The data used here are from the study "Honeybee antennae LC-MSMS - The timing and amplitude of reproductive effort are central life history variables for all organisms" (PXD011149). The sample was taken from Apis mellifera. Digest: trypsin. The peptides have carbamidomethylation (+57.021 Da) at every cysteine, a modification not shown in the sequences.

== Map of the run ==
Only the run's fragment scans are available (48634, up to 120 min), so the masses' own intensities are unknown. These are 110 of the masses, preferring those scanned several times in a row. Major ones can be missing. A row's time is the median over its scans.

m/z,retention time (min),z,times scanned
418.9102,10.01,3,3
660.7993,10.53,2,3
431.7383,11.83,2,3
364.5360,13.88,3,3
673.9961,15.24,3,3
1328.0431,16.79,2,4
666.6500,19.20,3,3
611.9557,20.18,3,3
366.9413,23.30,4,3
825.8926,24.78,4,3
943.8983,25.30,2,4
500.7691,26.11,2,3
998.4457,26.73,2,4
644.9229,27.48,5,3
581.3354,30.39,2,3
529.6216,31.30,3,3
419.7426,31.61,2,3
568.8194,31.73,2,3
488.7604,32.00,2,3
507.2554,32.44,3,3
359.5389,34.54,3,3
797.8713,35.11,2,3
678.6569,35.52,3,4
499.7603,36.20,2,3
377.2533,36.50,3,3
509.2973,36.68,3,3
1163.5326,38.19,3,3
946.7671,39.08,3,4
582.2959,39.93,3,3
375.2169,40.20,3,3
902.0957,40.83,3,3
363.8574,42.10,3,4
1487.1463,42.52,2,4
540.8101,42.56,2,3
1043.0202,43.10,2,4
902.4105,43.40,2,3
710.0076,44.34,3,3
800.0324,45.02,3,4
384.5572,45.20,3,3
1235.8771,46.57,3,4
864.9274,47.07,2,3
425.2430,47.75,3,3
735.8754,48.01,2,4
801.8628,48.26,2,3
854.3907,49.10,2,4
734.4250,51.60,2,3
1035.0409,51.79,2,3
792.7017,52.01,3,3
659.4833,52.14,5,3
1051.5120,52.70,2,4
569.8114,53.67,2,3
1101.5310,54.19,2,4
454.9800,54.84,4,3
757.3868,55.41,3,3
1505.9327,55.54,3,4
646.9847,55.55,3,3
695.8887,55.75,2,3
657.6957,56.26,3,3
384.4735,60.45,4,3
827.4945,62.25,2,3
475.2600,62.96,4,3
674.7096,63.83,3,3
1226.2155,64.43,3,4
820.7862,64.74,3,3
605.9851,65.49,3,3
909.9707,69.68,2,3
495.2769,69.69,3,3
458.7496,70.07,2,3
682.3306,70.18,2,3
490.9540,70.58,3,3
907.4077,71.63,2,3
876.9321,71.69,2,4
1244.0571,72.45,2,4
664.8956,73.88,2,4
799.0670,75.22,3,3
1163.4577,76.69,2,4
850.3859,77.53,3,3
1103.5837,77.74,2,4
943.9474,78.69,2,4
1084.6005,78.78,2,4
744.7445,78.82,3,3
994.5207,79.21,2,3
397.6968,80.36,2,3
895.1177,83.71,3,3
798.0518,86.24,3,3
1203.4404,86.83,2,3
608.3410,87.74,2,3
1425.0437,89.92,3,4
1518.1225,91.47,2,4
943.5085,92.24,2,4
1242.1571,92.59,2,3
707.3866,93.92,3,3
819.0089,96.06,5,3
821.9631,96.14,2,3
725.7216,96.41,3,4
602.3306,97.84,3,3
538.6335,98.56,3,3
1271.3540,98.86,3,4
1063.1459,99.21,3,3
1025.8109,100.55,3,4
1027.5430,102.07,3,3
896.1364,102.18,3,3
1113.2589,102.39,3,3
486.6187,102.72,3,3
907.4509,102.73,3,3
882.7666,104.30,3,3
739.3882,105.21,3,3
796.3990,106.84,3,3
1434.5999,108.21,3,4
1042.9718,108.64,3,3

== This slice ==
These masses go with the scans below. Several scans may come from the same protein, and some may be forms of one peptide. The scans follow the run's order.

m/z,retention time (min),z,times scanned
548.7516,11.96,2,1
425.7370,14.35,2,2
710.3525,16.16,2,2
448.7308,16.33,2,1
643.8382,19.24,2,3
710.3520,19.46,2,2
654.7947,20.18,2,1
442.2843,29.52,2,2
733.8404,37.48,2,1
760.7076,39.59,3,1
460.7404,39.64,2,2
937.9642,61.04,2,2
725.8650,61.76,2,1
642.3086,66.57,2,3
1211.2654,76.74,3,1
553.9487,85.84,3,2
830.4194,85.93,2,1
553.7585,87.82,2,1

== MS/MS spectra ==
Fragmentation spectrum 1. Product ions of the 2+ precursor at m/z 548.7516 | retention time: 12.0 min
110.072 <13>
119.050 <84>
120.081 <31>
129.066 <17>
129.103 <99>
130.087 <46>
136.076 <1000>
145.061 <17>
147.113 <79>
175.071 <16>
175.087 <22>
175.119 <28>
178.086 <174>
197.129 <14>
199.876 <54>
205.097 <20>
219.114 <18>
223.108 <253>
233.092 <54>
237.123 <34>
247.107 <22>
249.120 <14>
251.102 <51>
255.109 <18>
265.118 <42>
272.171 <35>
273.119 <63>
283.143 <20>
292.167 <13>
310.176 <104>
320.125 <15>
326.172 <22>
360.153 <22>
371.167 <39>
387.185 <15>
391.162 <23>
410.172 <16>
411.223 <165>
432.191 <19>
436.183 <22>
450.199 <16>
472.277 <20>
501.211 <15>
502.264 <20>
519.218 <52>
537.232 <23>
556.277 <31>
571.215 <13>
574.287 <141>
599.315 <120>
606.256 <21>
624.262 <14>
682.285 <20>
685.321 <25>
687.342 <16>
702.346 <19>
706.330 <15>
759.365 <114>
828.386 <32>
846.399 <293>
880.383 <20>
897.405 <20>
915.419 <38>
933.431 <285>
Assignments: {"147.113": "y1", "310.176": "y2", "411.223": "y3", "574.287": "y4", "702.346": "y5", "759.365": "y6", "846.399": "y7", "933.431": "y8", "251.102": "b2", "129.103": "y1-H2O", "130.087": "y1-NH3", "292.167": "y2-H2O", "556.277": "y4-H2O", "685.321": "y5-NH3", "828.386": "y7-H2O", "915.419": "y8-H2O", "233.092": "b2-H2O", "320.125": "b3-H2O", "223.108": "a2", "145.061": "int SG", "175.071": "int SS", "237.123": "int YT-CO", "247.107": "int YT-H2O", "255.109": "int SGQ-H2O", "265.118": "int YT", "273.119": "int SGQ", "360.153": "int SSGQ", "436.183": "int SGQY", "450.199": "int GQYT", "136.076": "immonium Y"}
Candidate: YSSGQYTYK
Est. probability: 99%
Protein: Phosphatidylinositol transfer protein alpha isoform (552183, A0A7M7RA53)

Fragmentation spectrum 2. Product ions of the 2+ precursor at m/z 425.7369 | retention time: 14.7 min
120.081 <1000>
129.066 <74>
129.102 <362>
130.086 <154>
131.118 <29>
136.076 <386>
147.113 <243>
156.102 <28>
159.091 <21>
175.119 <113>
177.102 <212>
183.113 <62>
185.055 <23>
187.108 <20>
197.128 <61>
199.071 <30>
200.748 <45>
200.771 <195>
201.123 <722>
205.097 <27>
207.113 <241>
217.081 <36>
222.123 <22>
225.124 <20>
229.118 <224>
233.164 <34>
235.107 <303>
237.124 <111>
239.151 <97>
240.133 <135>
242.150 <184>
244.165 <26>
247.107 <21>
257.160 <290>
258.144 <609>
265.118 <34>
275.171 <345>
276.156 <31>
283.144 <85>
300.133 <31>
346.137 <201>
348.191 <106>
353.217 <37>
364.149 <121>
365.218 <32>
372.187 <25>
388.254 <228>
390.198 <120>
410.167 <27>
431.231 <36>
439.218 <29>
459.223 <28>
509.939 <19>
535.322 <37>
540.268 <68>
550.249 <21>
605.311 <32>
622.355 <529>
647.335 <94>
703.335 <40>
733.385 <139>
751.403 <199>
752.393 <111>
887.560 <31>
Assignments: {"147.113": "y1", "275.171": "y2", "388.254": "y3", "535.322": "y4", "622.355": "y5", "751.403": "y6", "229.118": "b2", "129.102": "y1-H2O", "130.086": "y1-NH3", "257.160": "y2-H2O", "258.144": "y2-NH3", "733.385": "y6-H2O", "201.123": "a2", "199.071": "int ES-H2O", "207.113": "int SF-CO", "217.081": "int ES", "235.107": "int SF", "242.150": "int IQ", "346.137": "int ESF-H2O", "348.191": "int SFI", "364.149": "int ESF", "120.081": "immonium F"}
Candidate: VESFIQK
Est. probability: 99%
Protein: Phosphatidylinositol transfer protein alpha isoform (552183, A0A7M7RA53)

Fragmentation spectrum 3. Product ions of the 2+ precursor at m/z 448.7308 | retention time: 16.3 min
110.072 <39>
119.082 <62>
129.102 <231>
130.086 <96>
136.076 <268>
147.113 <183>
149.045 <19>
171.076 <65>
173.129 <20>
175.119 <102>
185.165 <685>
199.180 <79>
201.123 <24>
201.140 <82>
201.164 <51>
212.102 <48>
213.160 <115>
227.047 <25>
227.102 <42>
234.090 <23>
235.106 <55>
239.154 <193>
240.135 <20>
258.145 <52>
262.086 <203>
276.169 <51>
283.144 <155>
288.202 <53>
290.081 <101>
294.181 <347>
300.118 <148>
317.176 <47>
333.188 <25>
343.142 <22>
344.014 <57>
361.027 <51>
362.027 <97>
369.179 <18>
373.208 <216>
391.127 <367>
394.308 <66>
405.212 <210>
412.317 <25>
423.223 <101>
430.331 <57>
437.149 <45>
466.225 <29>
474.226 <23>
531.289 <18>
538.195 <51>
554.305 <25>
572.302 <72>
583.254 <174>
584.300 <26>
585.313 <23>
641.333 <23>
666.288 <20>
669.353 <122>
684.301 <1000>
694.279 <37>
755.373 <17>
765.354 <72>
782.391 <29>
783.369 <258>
Assignments: {"147.113": "y1", "294.181": "y2", "423.223": "y3", "583.254": "y4", "684.301": "y5", "783.369": "y6", "213.160": "b2", "129.102": "y1-H2O", "130.086": "y1-NH3", "276.169": "y2-H2O", "405.212": "y3-H2O", "666.288": "y5-H2O", "765.354": "y6-H2O", "185.165": "a2", "173.129": "int VT-CO", "201.123": "int VT", "234.090": "int TC-CO", "262.086": "int TC", "290.081": "int CE", "391.127": "int TCE", "437.149": "int CEF", "538.195": "int TCEF"}
Candidate: LVTCEFK
Est. probability: 99%
Protein: Phosphatidylinositol transfer protein alpha isoform (552183, A0A7M7RA53)

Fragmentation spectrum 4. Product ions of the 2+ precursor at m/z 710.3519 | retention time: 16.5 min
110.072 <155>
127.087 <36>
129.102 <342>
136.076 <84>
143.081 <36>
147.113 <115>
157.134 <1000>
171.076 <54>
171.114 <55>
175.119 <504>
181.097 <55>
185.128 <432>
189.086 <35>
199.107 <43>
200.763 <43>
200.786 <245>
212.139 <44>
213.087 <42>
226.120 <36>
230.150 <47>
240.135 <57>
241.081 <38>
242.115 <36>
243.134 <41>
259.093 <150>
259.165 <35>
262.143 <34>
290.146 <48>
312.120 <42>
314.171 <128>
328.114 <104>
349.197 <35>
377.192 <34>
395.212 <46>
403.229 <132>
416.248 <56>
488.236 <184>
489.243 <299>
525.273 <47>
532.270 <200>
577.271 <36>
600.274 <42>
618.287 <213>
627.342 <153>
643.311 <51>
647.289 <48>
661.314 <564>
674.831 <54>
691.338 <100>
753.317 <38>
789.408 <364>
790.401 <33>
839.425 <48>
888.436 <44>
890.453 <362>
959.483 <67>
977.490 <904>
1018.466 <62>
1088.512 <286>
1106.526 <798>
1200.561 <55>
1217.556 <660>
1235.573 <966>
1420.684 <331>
Assignments: {"175.119": "y1", "290.146": "y2", "403.229": "y3", "532.270": "y4", "661.314": "y5", "789.408": "y6", "395.212": "y6^2", "890.453": "y7", "977.490": "y8", "489.243": "y8^2", "1106.526": "y9", "1235.573": "y10", "618.287": "y10^2", "674.831": "y11^2", "185.128": "b2", "314.171": "b3", "888.436": "b8", "643.311": "y5-H2O", "959.483": "y8-H2O", "1088.512": "y9-H2O", "1217.556": "y10-H2O", "157.134": "a2", "171.076": "int ST-H2O", "189.086": "int ST", "212.139": "int TK-H2O", "230.150": "int TK", "241.081": "int EE-H2O", "243.134": "int IE", "259.093": "int EE", "488.236": "int TKEE"}
Candidate: AIEESTKEELDR
Est. probability: 99%
Protein: Phosphatidylinositol transfer protein alpha isoform (552183, A0A7M7RA53)

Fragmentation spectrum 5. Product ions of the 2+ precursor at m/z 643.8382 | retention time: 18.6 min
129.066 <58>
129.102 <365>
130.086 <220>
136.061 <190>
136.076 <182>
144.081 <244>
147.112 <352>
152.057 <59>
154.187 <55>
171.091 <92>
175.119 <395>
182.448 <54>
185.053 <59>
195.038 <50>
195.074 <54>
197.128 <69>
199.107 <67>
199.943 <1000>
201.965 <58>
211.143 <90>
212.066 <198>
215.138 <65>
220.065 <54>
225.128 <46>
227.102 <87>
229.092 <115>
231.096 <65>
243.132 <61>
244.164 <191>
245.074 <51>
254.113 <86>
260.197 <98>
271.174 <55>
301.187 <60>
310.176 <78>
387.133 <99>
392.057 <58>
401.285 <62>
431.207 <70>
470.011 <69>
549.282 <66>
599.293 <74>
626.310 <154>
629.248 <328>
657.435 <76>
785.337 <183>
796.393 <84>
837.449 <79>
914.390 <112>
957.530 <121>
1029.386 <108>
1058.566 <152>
Assignments: {"147.112": "y1", "260.197": "y2", "657.435": "y6", "957.530": "y10", "1058.566": "y11", "229.092": "b2", "129.102": "y1-H2O", "130.086": "y1-NH3", "212.066": "b2-NH3"}
Candidate: NNTGGGEGIQVLK
Est. probability: 90%
Protein: Phosphatidylinositol transfer protein alpha isoform (552183, A0A7M7RA53)

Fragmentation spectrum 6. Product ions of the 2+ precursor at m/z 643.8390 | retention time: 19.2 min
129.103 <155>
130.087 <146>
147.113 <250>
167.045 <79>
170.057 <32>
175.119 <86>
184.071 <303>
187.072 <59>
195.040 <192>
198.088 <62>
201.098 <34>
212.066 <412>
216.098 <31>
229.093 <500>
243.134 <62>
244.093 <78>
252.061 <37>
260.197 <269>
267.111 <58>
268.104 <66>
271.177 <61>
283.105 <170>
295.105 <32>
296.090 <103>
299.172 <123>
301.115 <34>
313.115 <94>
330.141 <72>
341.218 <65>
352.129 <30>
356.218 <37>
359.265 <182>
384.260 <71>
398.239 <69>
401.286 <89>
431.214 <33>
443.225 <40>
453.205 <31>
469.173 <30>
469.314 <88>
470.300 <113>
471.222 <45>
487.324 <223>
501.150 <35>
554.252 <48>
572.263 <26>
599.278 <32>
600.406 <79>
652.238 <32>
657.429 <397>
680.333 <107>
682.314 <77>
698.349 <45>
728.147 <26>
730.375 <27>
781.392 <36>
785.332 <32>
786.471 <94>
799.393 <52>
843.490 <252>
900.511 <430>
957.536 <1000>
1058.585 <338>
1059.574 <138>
The same precursor as scan 5. Shared peaks include that scan's b2, y1, y2, y6, y10 and y11.
Assignments: {"147.113": "y1", "260.197": "y2", "359.265": "y3", "487.324": "y4", "600.406": "y5", "657.429": "y6", "786.471": "y7", "843.490": "y8", "900.511": "y9", "957.536": "y10", "1058.585": "y11", "229.093": "b2", "330.141": "b3", "129.103": "y1-H2O", "130.087": "y1-NH3", "469.314": "y4-H2O", "470.300": "y4-NH3", "212.066": "b2-NH3", "313.115": "b3-NH3", "201.098": "a2", "187.072": "int GE", "198.088": "int NT-H2O", "216.098": "int NT", "244.093": "int GGE", "299.172": "int GIQ", "301.115": "int GGGE", "341.218": "int IQV", "398.239": "int GIQV"}
Candidate: NNTGGGEGIQVLK
Est. probability: 99%
Protein: Phosphatidylinositol transfer protein alpha isoform (552183, A0A7M7RA53)

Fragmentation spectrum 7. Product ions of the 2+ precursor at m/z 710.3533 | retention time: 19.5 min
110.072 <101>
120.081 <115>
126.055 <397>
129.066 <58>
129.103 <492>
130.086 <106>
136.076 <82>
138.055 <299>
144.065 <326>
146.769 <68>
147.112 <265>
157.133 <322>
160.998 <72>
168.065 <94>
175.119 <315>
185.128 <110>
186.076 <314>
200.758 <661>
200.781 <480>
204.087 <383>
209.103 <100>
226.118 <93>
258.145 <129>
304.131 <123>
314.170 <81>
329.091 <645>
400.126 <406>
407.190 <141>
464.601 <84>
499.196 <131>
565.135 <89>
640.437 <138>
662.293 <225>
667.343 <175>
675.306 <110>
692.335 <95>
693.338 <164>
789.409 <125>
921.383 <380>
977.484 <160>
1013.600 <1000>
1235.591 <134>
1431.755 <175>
The same precursor as scan 4, but 3 min later. Recurring here: scan 4's b2, b3, y1, y6 and y8.
Assignments: {"175.119": "y1", "789.409": "y6", "977.484": "y8", "185.128": "b2", "314.170": "b3", "157.133": "a2"}
Candidate: AIEESTKEELDR
Est. probability: 90%
Protein: Phosphatidylinositol transfer protein alpha isoform (552183, A0A7M7RA53)

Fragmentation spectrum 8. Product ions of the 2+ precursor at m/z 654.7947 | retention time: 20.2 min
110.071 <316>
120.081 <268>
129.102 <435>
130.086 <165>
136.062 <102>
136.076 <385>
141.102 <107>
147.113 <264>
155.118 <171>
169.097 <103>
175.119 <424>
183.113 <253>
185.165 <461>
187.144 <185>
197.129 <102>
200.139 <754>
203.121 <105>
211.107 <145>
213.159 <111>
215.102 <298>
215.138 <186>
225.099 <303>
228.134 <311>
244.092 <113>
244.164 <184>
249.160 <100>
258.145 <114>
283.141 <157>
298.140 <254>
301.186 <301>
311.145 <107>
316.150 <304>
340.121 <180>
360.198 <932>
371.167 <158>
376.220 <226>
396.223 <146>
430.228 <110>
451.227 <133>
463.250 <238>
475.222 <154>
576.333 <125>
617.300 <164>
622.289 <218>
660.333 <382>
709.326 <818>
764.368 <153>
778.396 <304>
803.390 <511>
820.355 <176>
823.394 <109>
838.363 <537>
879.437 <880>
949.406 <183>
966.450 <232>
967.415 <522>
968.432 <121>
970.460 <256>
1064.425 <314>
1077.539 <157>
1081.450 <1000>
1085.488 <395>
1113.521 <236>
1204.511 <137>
Assignments: {"175.119": "y1", "360.198": "y3", "475.222": "y4", "622.289": "y5", "709.326": "y6", "838.363": "y7", "967.415": "y8", "1081.450": "y9", "228.134": "b2", "949.406": "b8", "820.355": "y7-H2O", "1064.425": "y9-NH3", "211.107": "b2-NH3", "200.139": "a2", "120.081": "immonium F"}
Candidate: NLNEESFDGQR
Est. probability: 99%
Protein: Nuclear pore complex protein Nup98-Nup96 (408335, A0A7M7MQ30)
Probable co-eluting peptide: VDTITSDISTQK (2+, m/z 654.34): y1 147.113, b2 215.102, b3 316.150, y3 376.220, y4 463.250, y5 576.333, y7 778.396, y8 879.437

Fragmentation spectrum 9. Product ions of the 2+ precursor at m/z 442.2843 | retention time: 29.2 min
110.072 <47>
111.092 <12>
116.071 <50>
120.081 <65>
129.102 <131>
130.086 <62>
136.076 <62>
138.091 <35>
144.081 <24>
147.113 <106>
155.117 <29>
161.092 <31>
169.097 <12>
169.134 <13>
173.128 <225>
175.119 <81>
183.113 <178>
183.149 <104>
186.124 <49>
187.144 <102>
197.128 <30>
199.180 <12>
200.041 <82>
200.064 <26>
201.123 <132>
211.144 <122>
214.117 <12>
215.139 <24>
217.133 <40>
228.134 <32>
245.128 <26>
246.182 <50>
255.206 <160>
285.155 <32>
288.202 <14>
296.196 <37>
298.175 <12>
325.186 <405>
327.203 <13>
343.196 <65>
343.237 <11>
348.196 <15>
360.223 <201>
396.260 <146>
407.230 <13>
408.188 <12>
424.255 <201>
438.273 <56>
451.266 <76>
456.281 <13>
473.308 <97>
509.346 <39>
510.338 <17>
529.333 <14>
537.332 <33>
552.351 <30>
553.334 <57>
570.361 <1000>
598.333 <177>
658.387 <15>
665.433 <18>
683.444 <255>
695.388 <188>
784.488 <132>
Assignments: {"147.113": "y1", "246.182": "y2", "360.223": "y3", "473.308": "y4", "570.361": "y5", "683.444": "y6", "784.488": "y7", "201.123": "b2", "129.102": "y1-H2O", "130.086": "y1-NH3", "343.196": "y3-NH3", "456.281": "y4-NH3", "553.334": "y5-NH3", "183.113": "b2-H2O", "296.196": "b3-H2O", "173.128": "a2", "183.149": "int LP-CO", "186.124": "int NV-CO", "187.144": "int TL-CO", "197.128": "int TL-H2O", "211.144": "int LP", "214.117": "int NV", "215.139": "int TL", "228.134": "int LN", "325.186": "int PLN", "327.203": "int LNV", "424.255": "int PLNV", "438.273": "int LPLN"}
Candidate: VTLPLNVK
Est. probability: 99%
Protein: Phosphatidylinositol transfer protein alpha isoform (552183, A0A7M7RA53)

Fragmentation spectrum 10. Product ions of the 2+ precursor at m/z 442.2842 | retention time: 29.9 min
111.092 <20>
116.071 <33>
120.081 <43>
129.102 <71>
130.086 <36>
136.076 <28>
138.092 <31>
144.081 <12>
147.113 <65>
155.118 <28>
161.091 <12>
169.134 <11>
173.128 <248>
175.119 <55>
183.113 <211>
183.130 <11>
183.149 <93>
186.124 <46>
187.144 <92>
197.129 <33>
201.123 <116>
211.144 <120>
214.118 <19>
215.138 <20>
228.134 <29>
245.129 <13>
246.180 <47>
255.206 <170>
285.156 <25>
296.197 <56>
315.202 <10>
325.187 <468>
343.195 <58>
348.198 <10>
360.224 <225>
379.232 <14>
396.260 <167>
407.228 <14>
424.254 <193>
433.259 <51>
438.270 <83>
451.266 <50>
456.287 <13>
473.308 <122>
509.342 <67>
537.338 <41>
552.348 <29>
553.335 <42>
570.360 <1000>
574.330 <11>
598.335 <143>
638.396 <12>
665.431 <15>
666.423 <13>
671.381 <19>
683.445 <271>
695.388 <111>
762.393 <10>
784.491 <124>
Same precursor as scan 9. Recurring here: that scan's b2, y1, y2, y3, y4, y5, y6 and y7.
Assignments: {"147.113": "y1", "246.180": "y2", "360.224": "y3", "473.308": "y4", "570.360": "y5", "683.445": "y6", "784.491": "y7", "201.123": "b2", "129.102": "y1-H2O", "130.086": "y1-NH3", "343.195": "y3-NH3", "553.335": "y5-NH3", "666.423": "y6-NH3", "183.113": "b2-H2O", "296.197": "b3-H2O", "173.128": "a2", "183.149": "int LP-CO", "186.124": "int NV-CO", "187.144": "int TL-CO", "197.129": "int TL-H2O", "211.144": "int LP", "214.118": "int NV", "215.138": "int TL", "228.134": "int LN", "325.187": "int PLN", "424.254": "int PLNV", "438.270": "int LPLN"}
Candidate: VTLPLNVK
Est. probability: 99%
Protein: Phosphatidylinositol transfer protein alpha isoform (552183, A0A7M7RA53)

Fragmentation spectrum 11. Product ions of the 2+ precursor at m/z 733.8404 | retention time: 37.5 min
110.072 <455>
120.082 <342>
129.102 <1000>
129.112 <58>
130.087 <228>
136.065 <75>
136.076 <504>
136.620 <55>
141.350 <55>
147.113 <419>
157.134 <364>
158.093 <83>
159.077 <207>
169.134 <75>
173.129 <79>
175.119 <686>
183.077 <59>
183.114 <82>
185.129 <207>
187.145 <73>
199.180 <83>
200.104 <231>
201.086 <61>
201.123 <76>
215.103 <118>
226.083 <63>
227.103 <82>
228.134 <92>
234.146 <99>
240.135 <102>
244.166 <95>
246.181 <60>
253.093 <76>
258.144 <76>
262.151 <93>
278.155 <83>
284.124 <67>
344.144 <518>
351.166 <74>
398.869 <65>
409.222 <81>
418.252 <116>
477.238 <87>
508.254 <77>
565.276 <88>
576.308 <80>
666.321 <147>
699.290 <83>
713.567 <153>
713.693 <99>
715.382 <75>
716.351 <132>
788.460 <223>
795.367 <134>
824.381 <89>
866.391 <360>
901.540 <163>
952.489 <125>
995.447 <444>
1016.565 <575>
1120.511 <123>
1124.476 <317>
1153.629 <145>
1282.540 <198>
Assignments: {"175.119": "y1", "262.151": "y2", "409.222": "y3", "666.321": "y5", "795.367": "y6", "866.391": "y7", "995.447": "y8", "1124.476": "y9", "1282.540": "y11", "185.129": "b2", "158.093": "y1-NH3", "157.134": "a2", "244.166": "a3", "120.082": "immonium F"}
Candidate: ALSAEEAEQEFSR
Est. probability: 99%
Protein: Transcription initiation factor IIF subunit alpha (LOC727088, A0A7M7MKX9)

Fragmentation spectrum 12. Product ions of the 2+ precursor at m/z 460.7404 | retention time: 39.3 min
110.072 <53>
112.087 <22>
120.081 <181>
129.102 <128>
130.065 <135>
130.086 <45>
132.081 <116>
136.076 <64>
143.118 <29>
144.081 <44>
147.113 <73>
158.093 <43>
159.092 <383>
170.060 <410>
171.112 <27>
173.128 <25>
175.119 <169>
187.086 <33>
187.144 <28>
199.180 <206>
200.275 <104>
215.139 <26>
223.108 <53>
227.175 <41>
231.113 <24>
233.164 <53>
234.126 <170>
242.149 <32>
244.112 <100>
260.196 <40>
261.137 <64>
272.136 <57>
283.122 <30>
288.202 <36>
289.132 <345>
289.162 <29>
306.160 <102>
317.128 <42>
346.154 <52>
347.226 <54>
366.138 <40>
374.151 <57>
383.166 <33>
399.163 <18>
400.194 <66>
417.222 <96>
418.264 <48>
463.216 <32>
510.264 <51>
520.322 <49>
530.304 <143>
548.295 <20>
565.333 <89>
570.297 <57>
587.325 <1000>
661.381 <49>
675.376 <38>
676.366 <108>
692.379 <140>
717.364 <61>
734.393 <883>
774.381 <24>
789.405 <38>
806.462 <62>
Assignments: {"175.119": "y1", "289.162": "y2", "417.222": "y3", "530.304": "y4", "587.325": "y5", "734.393": "y6", "158.093": "y1-NH3", "272.136": "y2-NH3", "400.194": "y3-NH3", "570.297": "y5-NH3", "717.364": "y6-NH3", "306.160": "a2", "143.118": "int GL-CO", "171.112": "int GL", "242.149": "int LQ", "112.087": "immonium R-NH3", "120.081": "immonium F", "159.092": "immonium W"}
Candidate: WFGLQNR
Est. probability: 99%
Protein: Phosphatidylinositol transfer protein alpha isoform (552183, A0A7M7RA53)

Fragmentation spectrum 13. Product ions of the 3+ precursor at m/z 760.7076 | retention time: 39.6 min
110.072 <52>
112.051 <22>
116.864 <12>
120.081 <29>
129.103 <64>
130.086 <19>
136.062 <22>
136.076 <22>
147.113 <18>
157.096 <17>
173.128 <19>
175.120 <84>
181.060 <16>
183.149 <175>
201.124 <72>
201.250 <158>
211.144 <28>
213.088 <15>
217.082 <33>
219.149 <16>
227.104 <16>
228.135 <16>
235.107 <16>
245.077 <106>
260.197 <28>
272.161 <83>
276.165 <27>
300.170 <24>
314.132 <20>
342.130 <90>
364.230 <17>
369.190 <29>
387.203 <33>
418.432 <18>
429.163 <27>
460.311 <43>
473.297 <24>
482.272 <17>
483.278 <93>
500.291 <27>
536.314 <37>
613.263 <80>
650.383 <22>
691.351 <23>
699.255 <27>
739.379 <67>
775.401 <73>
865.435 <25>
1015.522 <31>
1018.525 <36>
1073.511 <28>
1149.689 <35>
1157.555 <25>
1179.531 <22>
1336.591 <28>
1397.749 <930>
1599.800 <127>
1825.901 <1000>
Assignments: {"175.120": "y1", "536.314": "y10^2", "1397.749": "y13", "1599.800": "y15", "1825.901": "y17", "1018.525": "y19^2", "245.077": "b2", "342.130": "b3", "217.082": "a2", "314.132": "a3", "173.128": "int LS-CO", "183.149": "int PI-CO", "201.124": "int LS", "211.144": "int PI", "213.088": "int DP", "227.104": "int EP", "429.163": "int PESD"}
Candidate: DEPIPESDPNDRTPTAGLLSR
Est. probability: 90%
Protein: Alpha,alpha-trehalose-phosphate synthase [UDP-forming] isoform X1 (LOC408867, A0A7M7L6I2)

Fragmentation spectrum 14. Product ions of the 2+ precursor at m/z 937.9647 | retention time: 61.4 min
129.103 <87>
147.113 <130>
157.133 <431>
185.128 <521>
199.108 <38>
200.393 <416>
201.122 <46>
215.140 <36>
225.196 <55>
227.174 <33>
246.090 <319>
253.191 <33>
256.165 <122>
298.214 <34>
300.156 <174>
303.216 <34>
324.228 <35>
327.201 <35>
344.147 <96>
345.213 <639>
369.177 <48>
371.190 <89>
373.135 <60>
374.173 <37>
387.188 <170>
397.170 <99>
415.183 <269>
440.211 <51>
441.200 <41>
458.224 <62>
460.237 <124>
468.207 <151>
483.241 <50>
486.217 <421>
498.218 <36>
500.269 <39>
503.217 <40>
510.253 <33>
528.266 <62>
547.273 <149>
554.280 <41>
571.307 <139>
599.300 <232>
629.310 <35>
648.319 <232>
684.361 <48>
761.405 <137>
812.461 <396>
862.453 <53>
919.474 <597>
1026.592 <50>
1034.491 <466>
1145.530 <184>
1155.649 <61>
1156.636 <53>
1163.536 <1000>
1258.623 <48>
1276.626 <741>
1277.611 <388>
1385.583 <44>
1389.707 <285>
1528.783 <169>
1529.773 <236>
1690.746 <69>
Assignments: {"147.113": "y1", "345.213": "y3", "460.237": "y4", "547.273": "y5", "648.319": "y6", "761.405": "y7", "862.453": "y8", "919.474": "y9", "1034.491": "y10", "1163.536": "y11", "1276.626": "y12", "1389.707": "y13", "185.128": "b2", "256.165": "b3", "371.190": "b4", "486.217": "b5", "599.300": "b6", "129.103": "y1-H2O", "327.201": "y3-H2O", "1145.530": "y11-H2O", "1258.623": "y12-H2O", "468.207": "b5-H2O", "157.133": "a2", "458.224": "a5", "571.307": "a6", "199.108": "int PT", "215.140": "int TL", "227.174": "int II", "300.156": "int LAD", "344.147": "int DDI", "387.188": "int DGTL", "415.183": "int LADD"}
Candidate: ALADDIIEDGTLTSDPTK
Est. probability: 99%
Protein: D-2-hydroxyglutarate dehydrogenase, mitochondrial (LOC726115, A0A7M7GZL2)

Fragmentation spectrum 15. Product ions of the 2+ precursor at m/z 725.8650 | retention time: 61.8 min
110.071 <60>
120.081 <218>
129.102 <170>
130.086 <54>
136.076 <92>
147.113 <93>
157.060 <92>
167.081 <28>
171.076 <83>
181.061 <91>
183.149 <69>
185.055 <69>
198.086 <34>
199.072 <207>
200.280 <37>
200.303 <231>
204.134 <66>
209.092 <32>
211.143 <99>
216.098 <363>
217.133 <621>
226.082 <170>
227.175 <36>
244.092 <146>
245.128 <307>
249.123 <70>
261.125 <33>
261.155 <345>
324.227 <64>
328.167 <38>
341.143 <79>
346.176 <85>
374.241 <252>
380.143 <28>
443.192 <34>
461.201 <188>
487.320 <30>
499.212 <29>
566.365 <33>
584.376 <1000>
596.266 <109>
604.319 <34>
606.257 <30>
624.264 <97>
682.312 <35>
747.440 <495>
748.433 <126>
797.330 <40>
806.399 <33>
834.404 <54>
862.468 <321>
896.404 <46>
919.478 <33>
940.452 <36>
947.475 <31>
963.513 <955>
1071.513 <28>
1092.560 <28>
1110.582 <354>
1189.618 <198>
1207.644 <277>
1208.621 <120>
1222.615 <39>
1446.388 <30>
Assignments: {"147.113": "y1", "204.134": "y2", "261.155": "y3", "374.241": "y4", "487.320": "y5", "584.376": "y6", "747.440": "y7", "862.468": "y8", "963.513": "y9", "1110.582": "y10", "1207.644": "y11", "604.319": "y11^2", "244.092": "b2", "341.143": "b3", "129.102": "y1-H2O", "130.086": "y1-NH3", "1092.560": "y10-H2O", "1189.618": "y11-H2O", "226.082": "b2-H2O", "216.098": "a2", "183.149": "int PL-CO", "211.143": "int PL", "217.133": "int PF-CO", "227.175": "int LL", "245.128": "int PF", "249.123": "int FT", "261.125": "int YP", "324.227": "int PLL", "328.167": "int PFT-H2O", "346.176": "int PFT", "380.143": "int TDY", "461.201": "int PFTD", "624.264": "int PFTDY", "120.081": "immonium F", "136.076": "immonium Y"}
Candidate: NEPFTDYPLLGGK
Est. probability: 99%
Protein: Phosphatidylinositol transfer protein alpha isoform (552183, A0A7M7RA53)

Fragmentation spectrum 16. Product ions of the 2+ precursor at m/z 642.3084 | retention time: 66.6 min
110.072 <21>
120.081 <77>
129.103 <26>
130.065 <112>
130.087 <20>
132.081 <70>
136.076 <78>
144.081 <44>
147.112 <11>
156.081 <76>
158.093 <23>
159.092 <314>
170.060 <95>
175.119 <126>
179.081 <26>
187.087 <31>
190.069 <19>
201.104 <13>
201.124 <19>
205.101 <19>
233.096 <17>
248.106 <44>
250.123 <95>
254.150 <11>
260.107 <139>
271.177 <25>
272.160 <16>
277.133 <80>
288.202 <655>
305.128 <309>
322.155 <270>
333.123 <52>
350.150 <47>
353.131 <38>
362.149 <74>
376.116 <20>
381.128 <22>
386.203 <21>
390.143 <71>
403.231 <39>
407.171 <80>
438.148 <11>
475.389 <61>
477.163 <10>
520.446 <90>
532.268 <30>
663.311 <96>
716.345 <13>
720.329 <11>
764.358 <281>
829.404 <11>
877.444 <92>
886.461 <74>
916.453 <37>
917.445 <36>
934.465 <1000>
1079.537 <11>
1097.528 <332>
Assignments: {"175.119": "y1", "288.202": "y2", "403.231": "y3", "532.268": "y4", "663.311": "y5", "764.358": "y6", "877.444": "y7", "934.465": "y8", "1097.528": "y9", "350.150": "b2", "407.171": "b3", "158.093": "y1-NH3", "271.177": "y2-NH3", "386.203": "y3-NH3", "916.453": "y8-H2O", "917.445": "y8-NH3", "322.155": "a2", "205.101": "int TM-CO", "233.096": "int TM", "254.150": "int GLT-H2O", "272.160": "int GLT", "376.116": "int MED", "477.163": "int TMED", "136.076": "immonium Y", "159.092": "immonium W"}
Candidate: WYGLTMEDIR
Est. probability: 99%
Protein: Phosphatidylinositol transfer protein alpha isoform (552183, A0A7M7RA53)

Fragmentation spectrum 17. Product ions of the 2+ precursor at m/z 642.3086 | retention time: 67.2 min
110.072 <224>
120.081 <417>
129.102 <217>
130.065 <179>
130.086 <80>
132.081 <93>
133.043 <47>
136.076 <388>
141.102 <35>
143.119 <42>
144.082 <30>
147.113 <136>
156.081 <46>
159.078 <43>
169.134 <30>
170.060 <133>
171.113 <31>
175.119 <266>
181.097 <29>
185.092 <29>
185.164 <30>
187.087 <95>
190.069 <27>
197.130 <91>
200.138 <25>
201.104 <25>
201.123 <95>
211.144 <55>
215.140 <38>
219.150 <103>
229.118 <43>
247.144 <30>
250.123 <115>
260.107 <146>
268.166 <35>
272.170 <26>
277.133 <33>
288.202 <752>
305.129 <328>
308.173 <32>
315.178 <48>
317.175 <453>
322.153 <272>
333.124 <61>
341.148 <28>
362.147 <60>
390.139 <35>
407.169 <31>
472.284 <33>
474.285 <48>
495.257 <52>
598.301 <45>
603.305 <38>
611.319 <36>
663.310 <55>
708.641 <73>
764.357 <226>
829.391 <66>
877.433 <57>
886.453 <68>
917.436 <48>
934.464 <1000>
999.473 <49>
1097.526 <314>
Same precursor as scan 16. Recurring here: that scan's b3, y1, y2, y5, y6, y7, y8 and y9.
Assignments: {"175.119": "y1", "288.202": "y2", "663.310": "y5", "764.357": "y6", "877.433": "y7", "934.464": "y8", "1097.526": "y9", "407.169": "b3", "917.436": "y8-NH3", "322.153": "a2", "143.119": "int GL-CO", "171.113": "int GL", "197.130": "int LT-H2O", "201.123": "int DI-CO", "215.140": "int LT", "229.118": "int DI", "136.076": "immonium Y"}
Candidate: WYGLTMEDIR
Est. probability: 99%
Protein: Phosphatidylinositol transfer protein alpha isoform (552183, A0A7M7RA53)

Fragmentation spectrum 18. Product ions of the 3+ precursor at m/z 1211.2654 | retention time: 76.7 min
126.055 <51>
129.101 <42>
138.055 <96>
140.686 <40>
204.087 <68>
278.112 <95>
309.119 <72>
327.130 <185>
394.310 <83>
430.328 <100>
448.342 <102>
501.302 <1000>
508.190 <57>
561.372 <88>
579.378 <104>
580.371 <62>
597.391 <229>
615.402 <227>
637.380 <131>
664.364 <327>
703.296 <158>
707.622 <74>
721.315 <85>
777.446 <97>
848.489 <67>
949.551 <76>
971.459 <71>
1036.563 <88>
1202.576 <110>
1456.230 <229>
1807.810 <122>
Assignments: {"501.302": "y5", "664.364": "y6", "777.446": "y7", "848.489": "y8", "1036.563": "y10", "1456.230": "y28^2", "721.315": "b6", "129.101": "y1-H2O", "327.130": "b3-H2O", "703.296": "b6-H2O", "278.112": "int YN"}
Candidate: ESQYNVPPISHEQTGPSAPVYNSLSTALYPSLGK
Est. probability: 60%
Protein: Syntenin-1 isoform X1 (551650, A0A7M7TFR0), if the peptide is right

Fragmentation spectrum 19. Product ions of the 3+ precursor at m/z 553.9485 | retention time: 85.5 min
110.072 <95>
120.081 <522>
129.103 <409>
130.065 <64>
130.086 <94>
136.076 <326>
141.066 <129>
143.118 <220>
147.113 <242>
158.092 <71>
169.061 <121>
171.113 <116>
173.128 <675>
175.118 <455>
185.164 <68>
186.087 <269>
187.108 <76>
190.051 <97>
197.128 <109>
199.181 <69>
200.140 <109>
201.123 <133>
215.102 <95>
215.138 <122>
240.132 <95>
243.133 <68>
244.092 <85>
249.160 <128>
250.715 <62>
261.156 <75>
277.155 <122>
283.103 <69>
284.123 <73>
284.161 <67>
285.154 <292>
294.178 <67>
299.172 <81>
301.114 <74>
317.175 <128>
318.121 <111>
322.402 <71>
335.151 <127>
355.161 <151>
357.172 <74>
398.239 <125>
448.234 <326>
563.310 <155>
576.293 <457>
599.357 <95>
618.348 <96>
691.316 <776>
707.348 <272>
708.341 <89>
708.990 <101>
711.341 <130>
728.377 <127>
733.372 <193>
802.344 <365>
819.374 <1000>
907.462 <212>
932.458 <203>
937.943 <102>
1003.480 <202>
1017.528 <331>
Assignments: {"175.118": "y1", "335.151": "y2", "448.234": "y3", "576.293": "y4", "691.316": "y5", "819.374": "y6", "932.458": "y7", "171.113": "b2", "285.154": "b3", "398.239": "b4", "728.377": "b7", "158.092": "y1-NH3", "318.121": "y2-NH3", "802.344": "y6-NH3", "711.341": "b7-NH3", "143.118": "a2", "186.087": "int AN", "244.092": "int QD", "299.172": "int ANL"}
Candidate: VANLMQALQDQLCR
Est. probability: 99%
Protein: Alpha,alpha-trehalose-phosphate synthase [UDP-forming] isoform X1 (LOC408867, A0A7M7L6I2)

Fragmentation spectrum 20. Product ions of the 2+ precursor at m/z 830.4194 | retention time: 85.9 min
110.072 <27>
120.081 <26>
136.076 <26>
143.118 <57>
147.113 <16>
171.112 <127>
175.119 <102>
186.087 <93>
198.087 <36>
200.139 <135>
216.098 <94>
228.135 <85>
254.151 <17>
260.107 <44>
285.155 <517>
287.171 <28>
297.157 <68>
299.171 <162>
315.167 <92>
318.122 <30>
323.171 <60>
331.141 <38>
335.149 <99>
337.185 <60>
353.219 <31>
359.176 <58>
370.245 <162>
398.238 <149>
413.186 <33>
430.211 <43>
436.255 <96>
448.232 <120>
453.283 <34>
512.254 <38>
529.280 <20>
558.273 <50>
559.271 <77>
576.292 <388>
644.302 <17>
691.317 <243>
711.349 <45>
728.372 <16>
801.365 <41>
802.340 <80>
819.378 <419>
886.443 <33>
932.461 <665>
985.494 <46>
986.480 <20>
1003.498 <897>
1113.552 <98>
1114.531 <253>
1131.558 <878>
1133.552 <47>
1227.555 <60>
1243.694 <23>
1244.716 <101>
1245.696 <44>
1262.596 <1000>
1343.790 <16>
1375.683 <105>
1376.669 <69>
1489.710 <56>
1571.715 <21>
Same neutral mass as scan 19, in a different charge state and at about the same time. The peaks in common include scan 19's b7, y1, y2, y3, y4, y5, y6 and y7.
Assignments: {"175.119": "y1", "335.149": "y2", "448.232": "y3", "576.292": "y4", "691.317": "y5", "819.378": "y6", "932.461": "y7", "1003.498": "y8", "1131.558": "y9", "1262.596": "y10", "1375.683": "y11", "1489.710": "y12", "171.112": "b2", "285.155": "b3", "398.238": "b4", "529.280": "b5", "728.372": "b7", "318.122": "y2-NH3", "559.271": "y4-NH3", "801.365": "y6-H2O", "985.494": "y8-H2O", "986.480": "y8-NH3", "1113.552": "y9-H2O", "1114.531": "y9-NH3", "512.254": "b5-NH3", "711.349": "b7-NH3", "143.118": "a2", "370.245": "a4", "186.087": "int AN", "200.139": "int NL-CO", "228.135": "int NL", "260.107": "int MQ", "299.171": "int ANL", "331.141": "int MQA", "359.176": "int NLM", "430.211": "int ANLM"}
Candidate: VANLMQALQDQLCR
Est. probability: 99%
Protein: Alpha,alpha-trehalose-phosphate synthase [UDP-forming] isoform X1 (LOC408867, A0A7M7L6I2)

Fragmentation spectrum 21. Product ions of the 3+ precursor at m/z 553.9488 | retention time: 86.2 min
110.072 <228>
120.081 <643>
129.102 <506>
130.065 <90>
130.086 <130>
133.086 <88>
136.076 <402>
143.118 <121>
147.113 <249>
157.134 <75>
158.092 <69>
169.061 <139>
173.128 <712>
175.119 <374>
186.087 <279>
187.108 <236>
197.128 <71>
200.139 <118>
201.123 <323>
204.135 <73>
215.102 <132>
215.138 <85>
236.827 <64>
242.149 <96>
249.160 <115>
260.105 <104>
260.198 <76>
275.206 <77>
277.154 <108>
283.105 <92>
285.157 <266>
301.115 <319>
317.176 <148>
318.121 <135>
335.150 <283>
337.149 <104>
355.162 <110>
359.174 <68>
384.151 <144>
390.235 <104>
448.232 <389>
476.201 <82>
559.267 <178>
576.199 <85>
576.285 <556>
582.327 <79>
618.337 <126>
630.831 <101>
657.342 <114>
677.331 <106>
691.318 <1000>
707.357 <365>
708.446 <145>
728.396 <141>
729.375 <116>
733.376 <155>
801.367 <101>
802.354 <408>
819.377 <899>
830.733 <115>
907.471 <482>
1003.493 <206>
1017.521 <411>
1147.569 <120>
The same neutral mass as scan 20, at another charge and at about the same time. The peaks in common include that scan's b3, y1, y2, y3, y4, y5, y6 and y8.
Assignments: {"175.119": "y1", "335.150": "y2", "448.232": "y3", "576.285": "y4", "691.318": "y5", "819.377": "y6", "1003.493": "y8", "285.157": "b3", "657.342": "b6", "158.092": "y1-NH3", "318.121": "y2-NH3", "559.267": "y4-NH3", "801.367": "y6-H2O", "802.354": "y6-NH3", "143.118": "a2", "359.174": "int NLM"}
Candidate: VANLMQALQDQLCR
Est. probability: 99%
Protein: Alpha,alpha-trehalose-phosphate synthase [UDP-forming] isoform X1 (LOC408867, A0A7M7L6I2)

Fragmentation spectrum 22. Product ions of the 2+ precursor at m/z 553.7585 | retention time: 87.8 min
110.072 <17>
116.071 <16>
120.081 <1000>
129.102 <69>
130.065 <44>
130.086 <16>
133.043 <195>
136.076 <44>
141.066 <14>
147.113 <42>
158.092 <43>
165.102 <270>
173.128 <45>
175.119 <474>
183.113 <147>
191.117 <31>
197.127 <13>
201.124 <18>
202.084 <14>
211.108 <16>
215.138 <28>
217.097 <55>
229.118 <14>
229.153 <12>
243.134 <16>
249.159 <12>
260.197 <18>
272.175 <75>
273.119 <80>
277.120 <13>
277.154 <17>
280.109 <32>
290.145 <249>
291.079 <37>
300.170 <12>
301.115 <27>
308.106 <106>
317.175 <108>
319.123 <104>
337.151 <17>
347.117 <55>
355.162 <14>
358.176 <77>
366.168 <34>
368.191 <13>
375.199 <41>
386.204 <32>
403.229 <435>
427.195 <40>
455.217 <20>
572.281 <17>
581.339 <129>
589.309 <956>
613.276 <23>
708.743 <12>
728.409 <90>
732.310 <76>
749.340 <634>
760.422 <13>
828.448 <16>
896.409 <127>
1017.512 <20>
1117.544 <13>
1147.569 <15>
Assignments: {"175.119": "y1", "290.145": "y2", "403.229": "y3", "589.309": "y4", "749.340": "y5", "896.409": "y6", "211.108": "b2", "358.176": "b3", "158.092": "y1-NH3", "273.119": "y2-NH3", "386.204": "y3-NH3", "572.281": "y4-NH3", "732.310": "y5-NH3", "366.168": "y5-H2O^2", "183.113": "a2", "201.124": "int ID-CO", "229.118": "int ID", "272.175": "int WI-CO", "280.109": "int FC-CO", "300.170": "int WI", "308.106": "int FC", "319.123": "int CW-CO", "347.117": "int CW", "120.081": "immonium F", "133.043": "immonium C(cam)"}
Candidate: (-17.03)-QVFCWIDR
Est. probability: 99%
Protein: Phosphatidylinositol transfer protein alpha isoform (552183, A0A7M7RA53)

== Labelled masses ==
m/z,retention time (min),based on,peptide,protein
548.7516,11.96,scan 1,YSSGQYTYK,Phosphatidylinositol transfer protein alpha isoform (A0A7M7RA53)
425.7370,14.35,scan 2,VESFIQK,Phosphatidylinositol transfer protein alpha isoform (A0A7M7RA53)
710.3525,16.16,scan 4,AIEESTKEELDR,Phosphatidylinositol transfer protein alpha isoform (A0A7M7RA53)
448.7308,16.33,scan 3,LVTCEFK,Phosphatidylinositol transfer protein alpha isoform (A0A7M7RA53)
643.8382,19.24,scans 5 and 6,NNTGGGEGIQVLK,Phosphatidylinositol transfer protein alpha isoform (A0A7M7RA53)
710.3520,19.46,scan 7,AIEESTKEELDR,Phosphatidylinositol transfer protein alpha isoform (A0A7M7RA53)
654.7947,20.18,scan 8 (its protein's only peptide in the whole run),NLNEESFDGQR,Nuclear pore complex protein Nup98-Nup96 (A0A7M7MQ30) (rests on one peptide)
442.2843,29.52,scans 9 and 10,VTLPLNVK,Phosphatidylinositol transfer protein alpha isoform (A0A7M7RA53)
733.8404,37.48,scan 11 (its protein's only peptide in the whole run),ALSAEEAEQEFSR,Transcription initiation factor IIF subunit alpha (A0A7M7MKX9) (rests on one peptide)
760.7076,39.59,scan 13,DEPIPESDPNDRTPTAGLLSR,"Alpha,alpha-trehalose-phosphate synthase [UDP-forming] isoform X1 (A0A7M7L6I2)"
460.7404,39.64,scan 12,WFGLQNR,Phosphatidylinositol transfer protein alpha isoform (A0A7M7RA53)
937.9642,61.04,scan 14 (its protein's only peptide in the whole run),ALADDIIEDGTLTSDPTK,"D-2-hydroxyglutarate dehydrogenase, mitochondrial (A0A7M7GZL2) (rests on one peptide)"
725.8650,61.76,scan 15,NEPFTDYPLLGGK,Phosphatidylinositol transfer protein alpha isoform (A0A7M7RA53)
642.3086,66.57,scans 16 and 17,WYGLTMEDIR,Phosphatidylinositol transfer protein alpha isoform (A0A7M7RA53)
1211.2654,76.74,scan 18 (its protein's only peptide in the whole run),ESQYNVPPISHEQTGPSAPVYNSLSTALYPSLGK (uncertain),"Syntenin-1 isoform X1 (A0A7M7TFR0), if the peptide is right (rests on one peptide)"
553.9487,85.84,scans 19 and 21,VANLMQALQDQLCR,"Alpha,alpha-trehalose-phosphate synthase [UDP-forming] isoform X1 (A0A7M7L6I2)"
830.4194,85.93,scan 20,VANLMQALQDQLCR,"Alpha,alpha-trehalose-phosphate synthase [UDP-forming] isoform X1 (A0A7M7L6I2)"
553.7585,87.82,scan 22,(-17.03)-QVFCWIDR,Phosphatidylinositol transfer protein alpha isoform (A0A7M7RA53)

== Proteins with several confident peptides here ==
- Scans 1, 2, 3, 4, 5, 6, 7, 9, 10, 12, 15, 16, 17 and 22: 10 peptides of Phosphatidylinositol transfer protein alpha isoform (552183, A0A7M7RA53). These scans cover residues 8-15, 31-65, 196-216 and 228-257 of its 271 residues.
- Scans 13, 19, 20 and 21: 2 peptides of Alpha,alpha-trehalose-phosphate synthase [UDP-forming] isoform X1 (LOC408867, A0A7M7L6I2). These scans cover residues 70-90 and 623-636 of its 806 residues.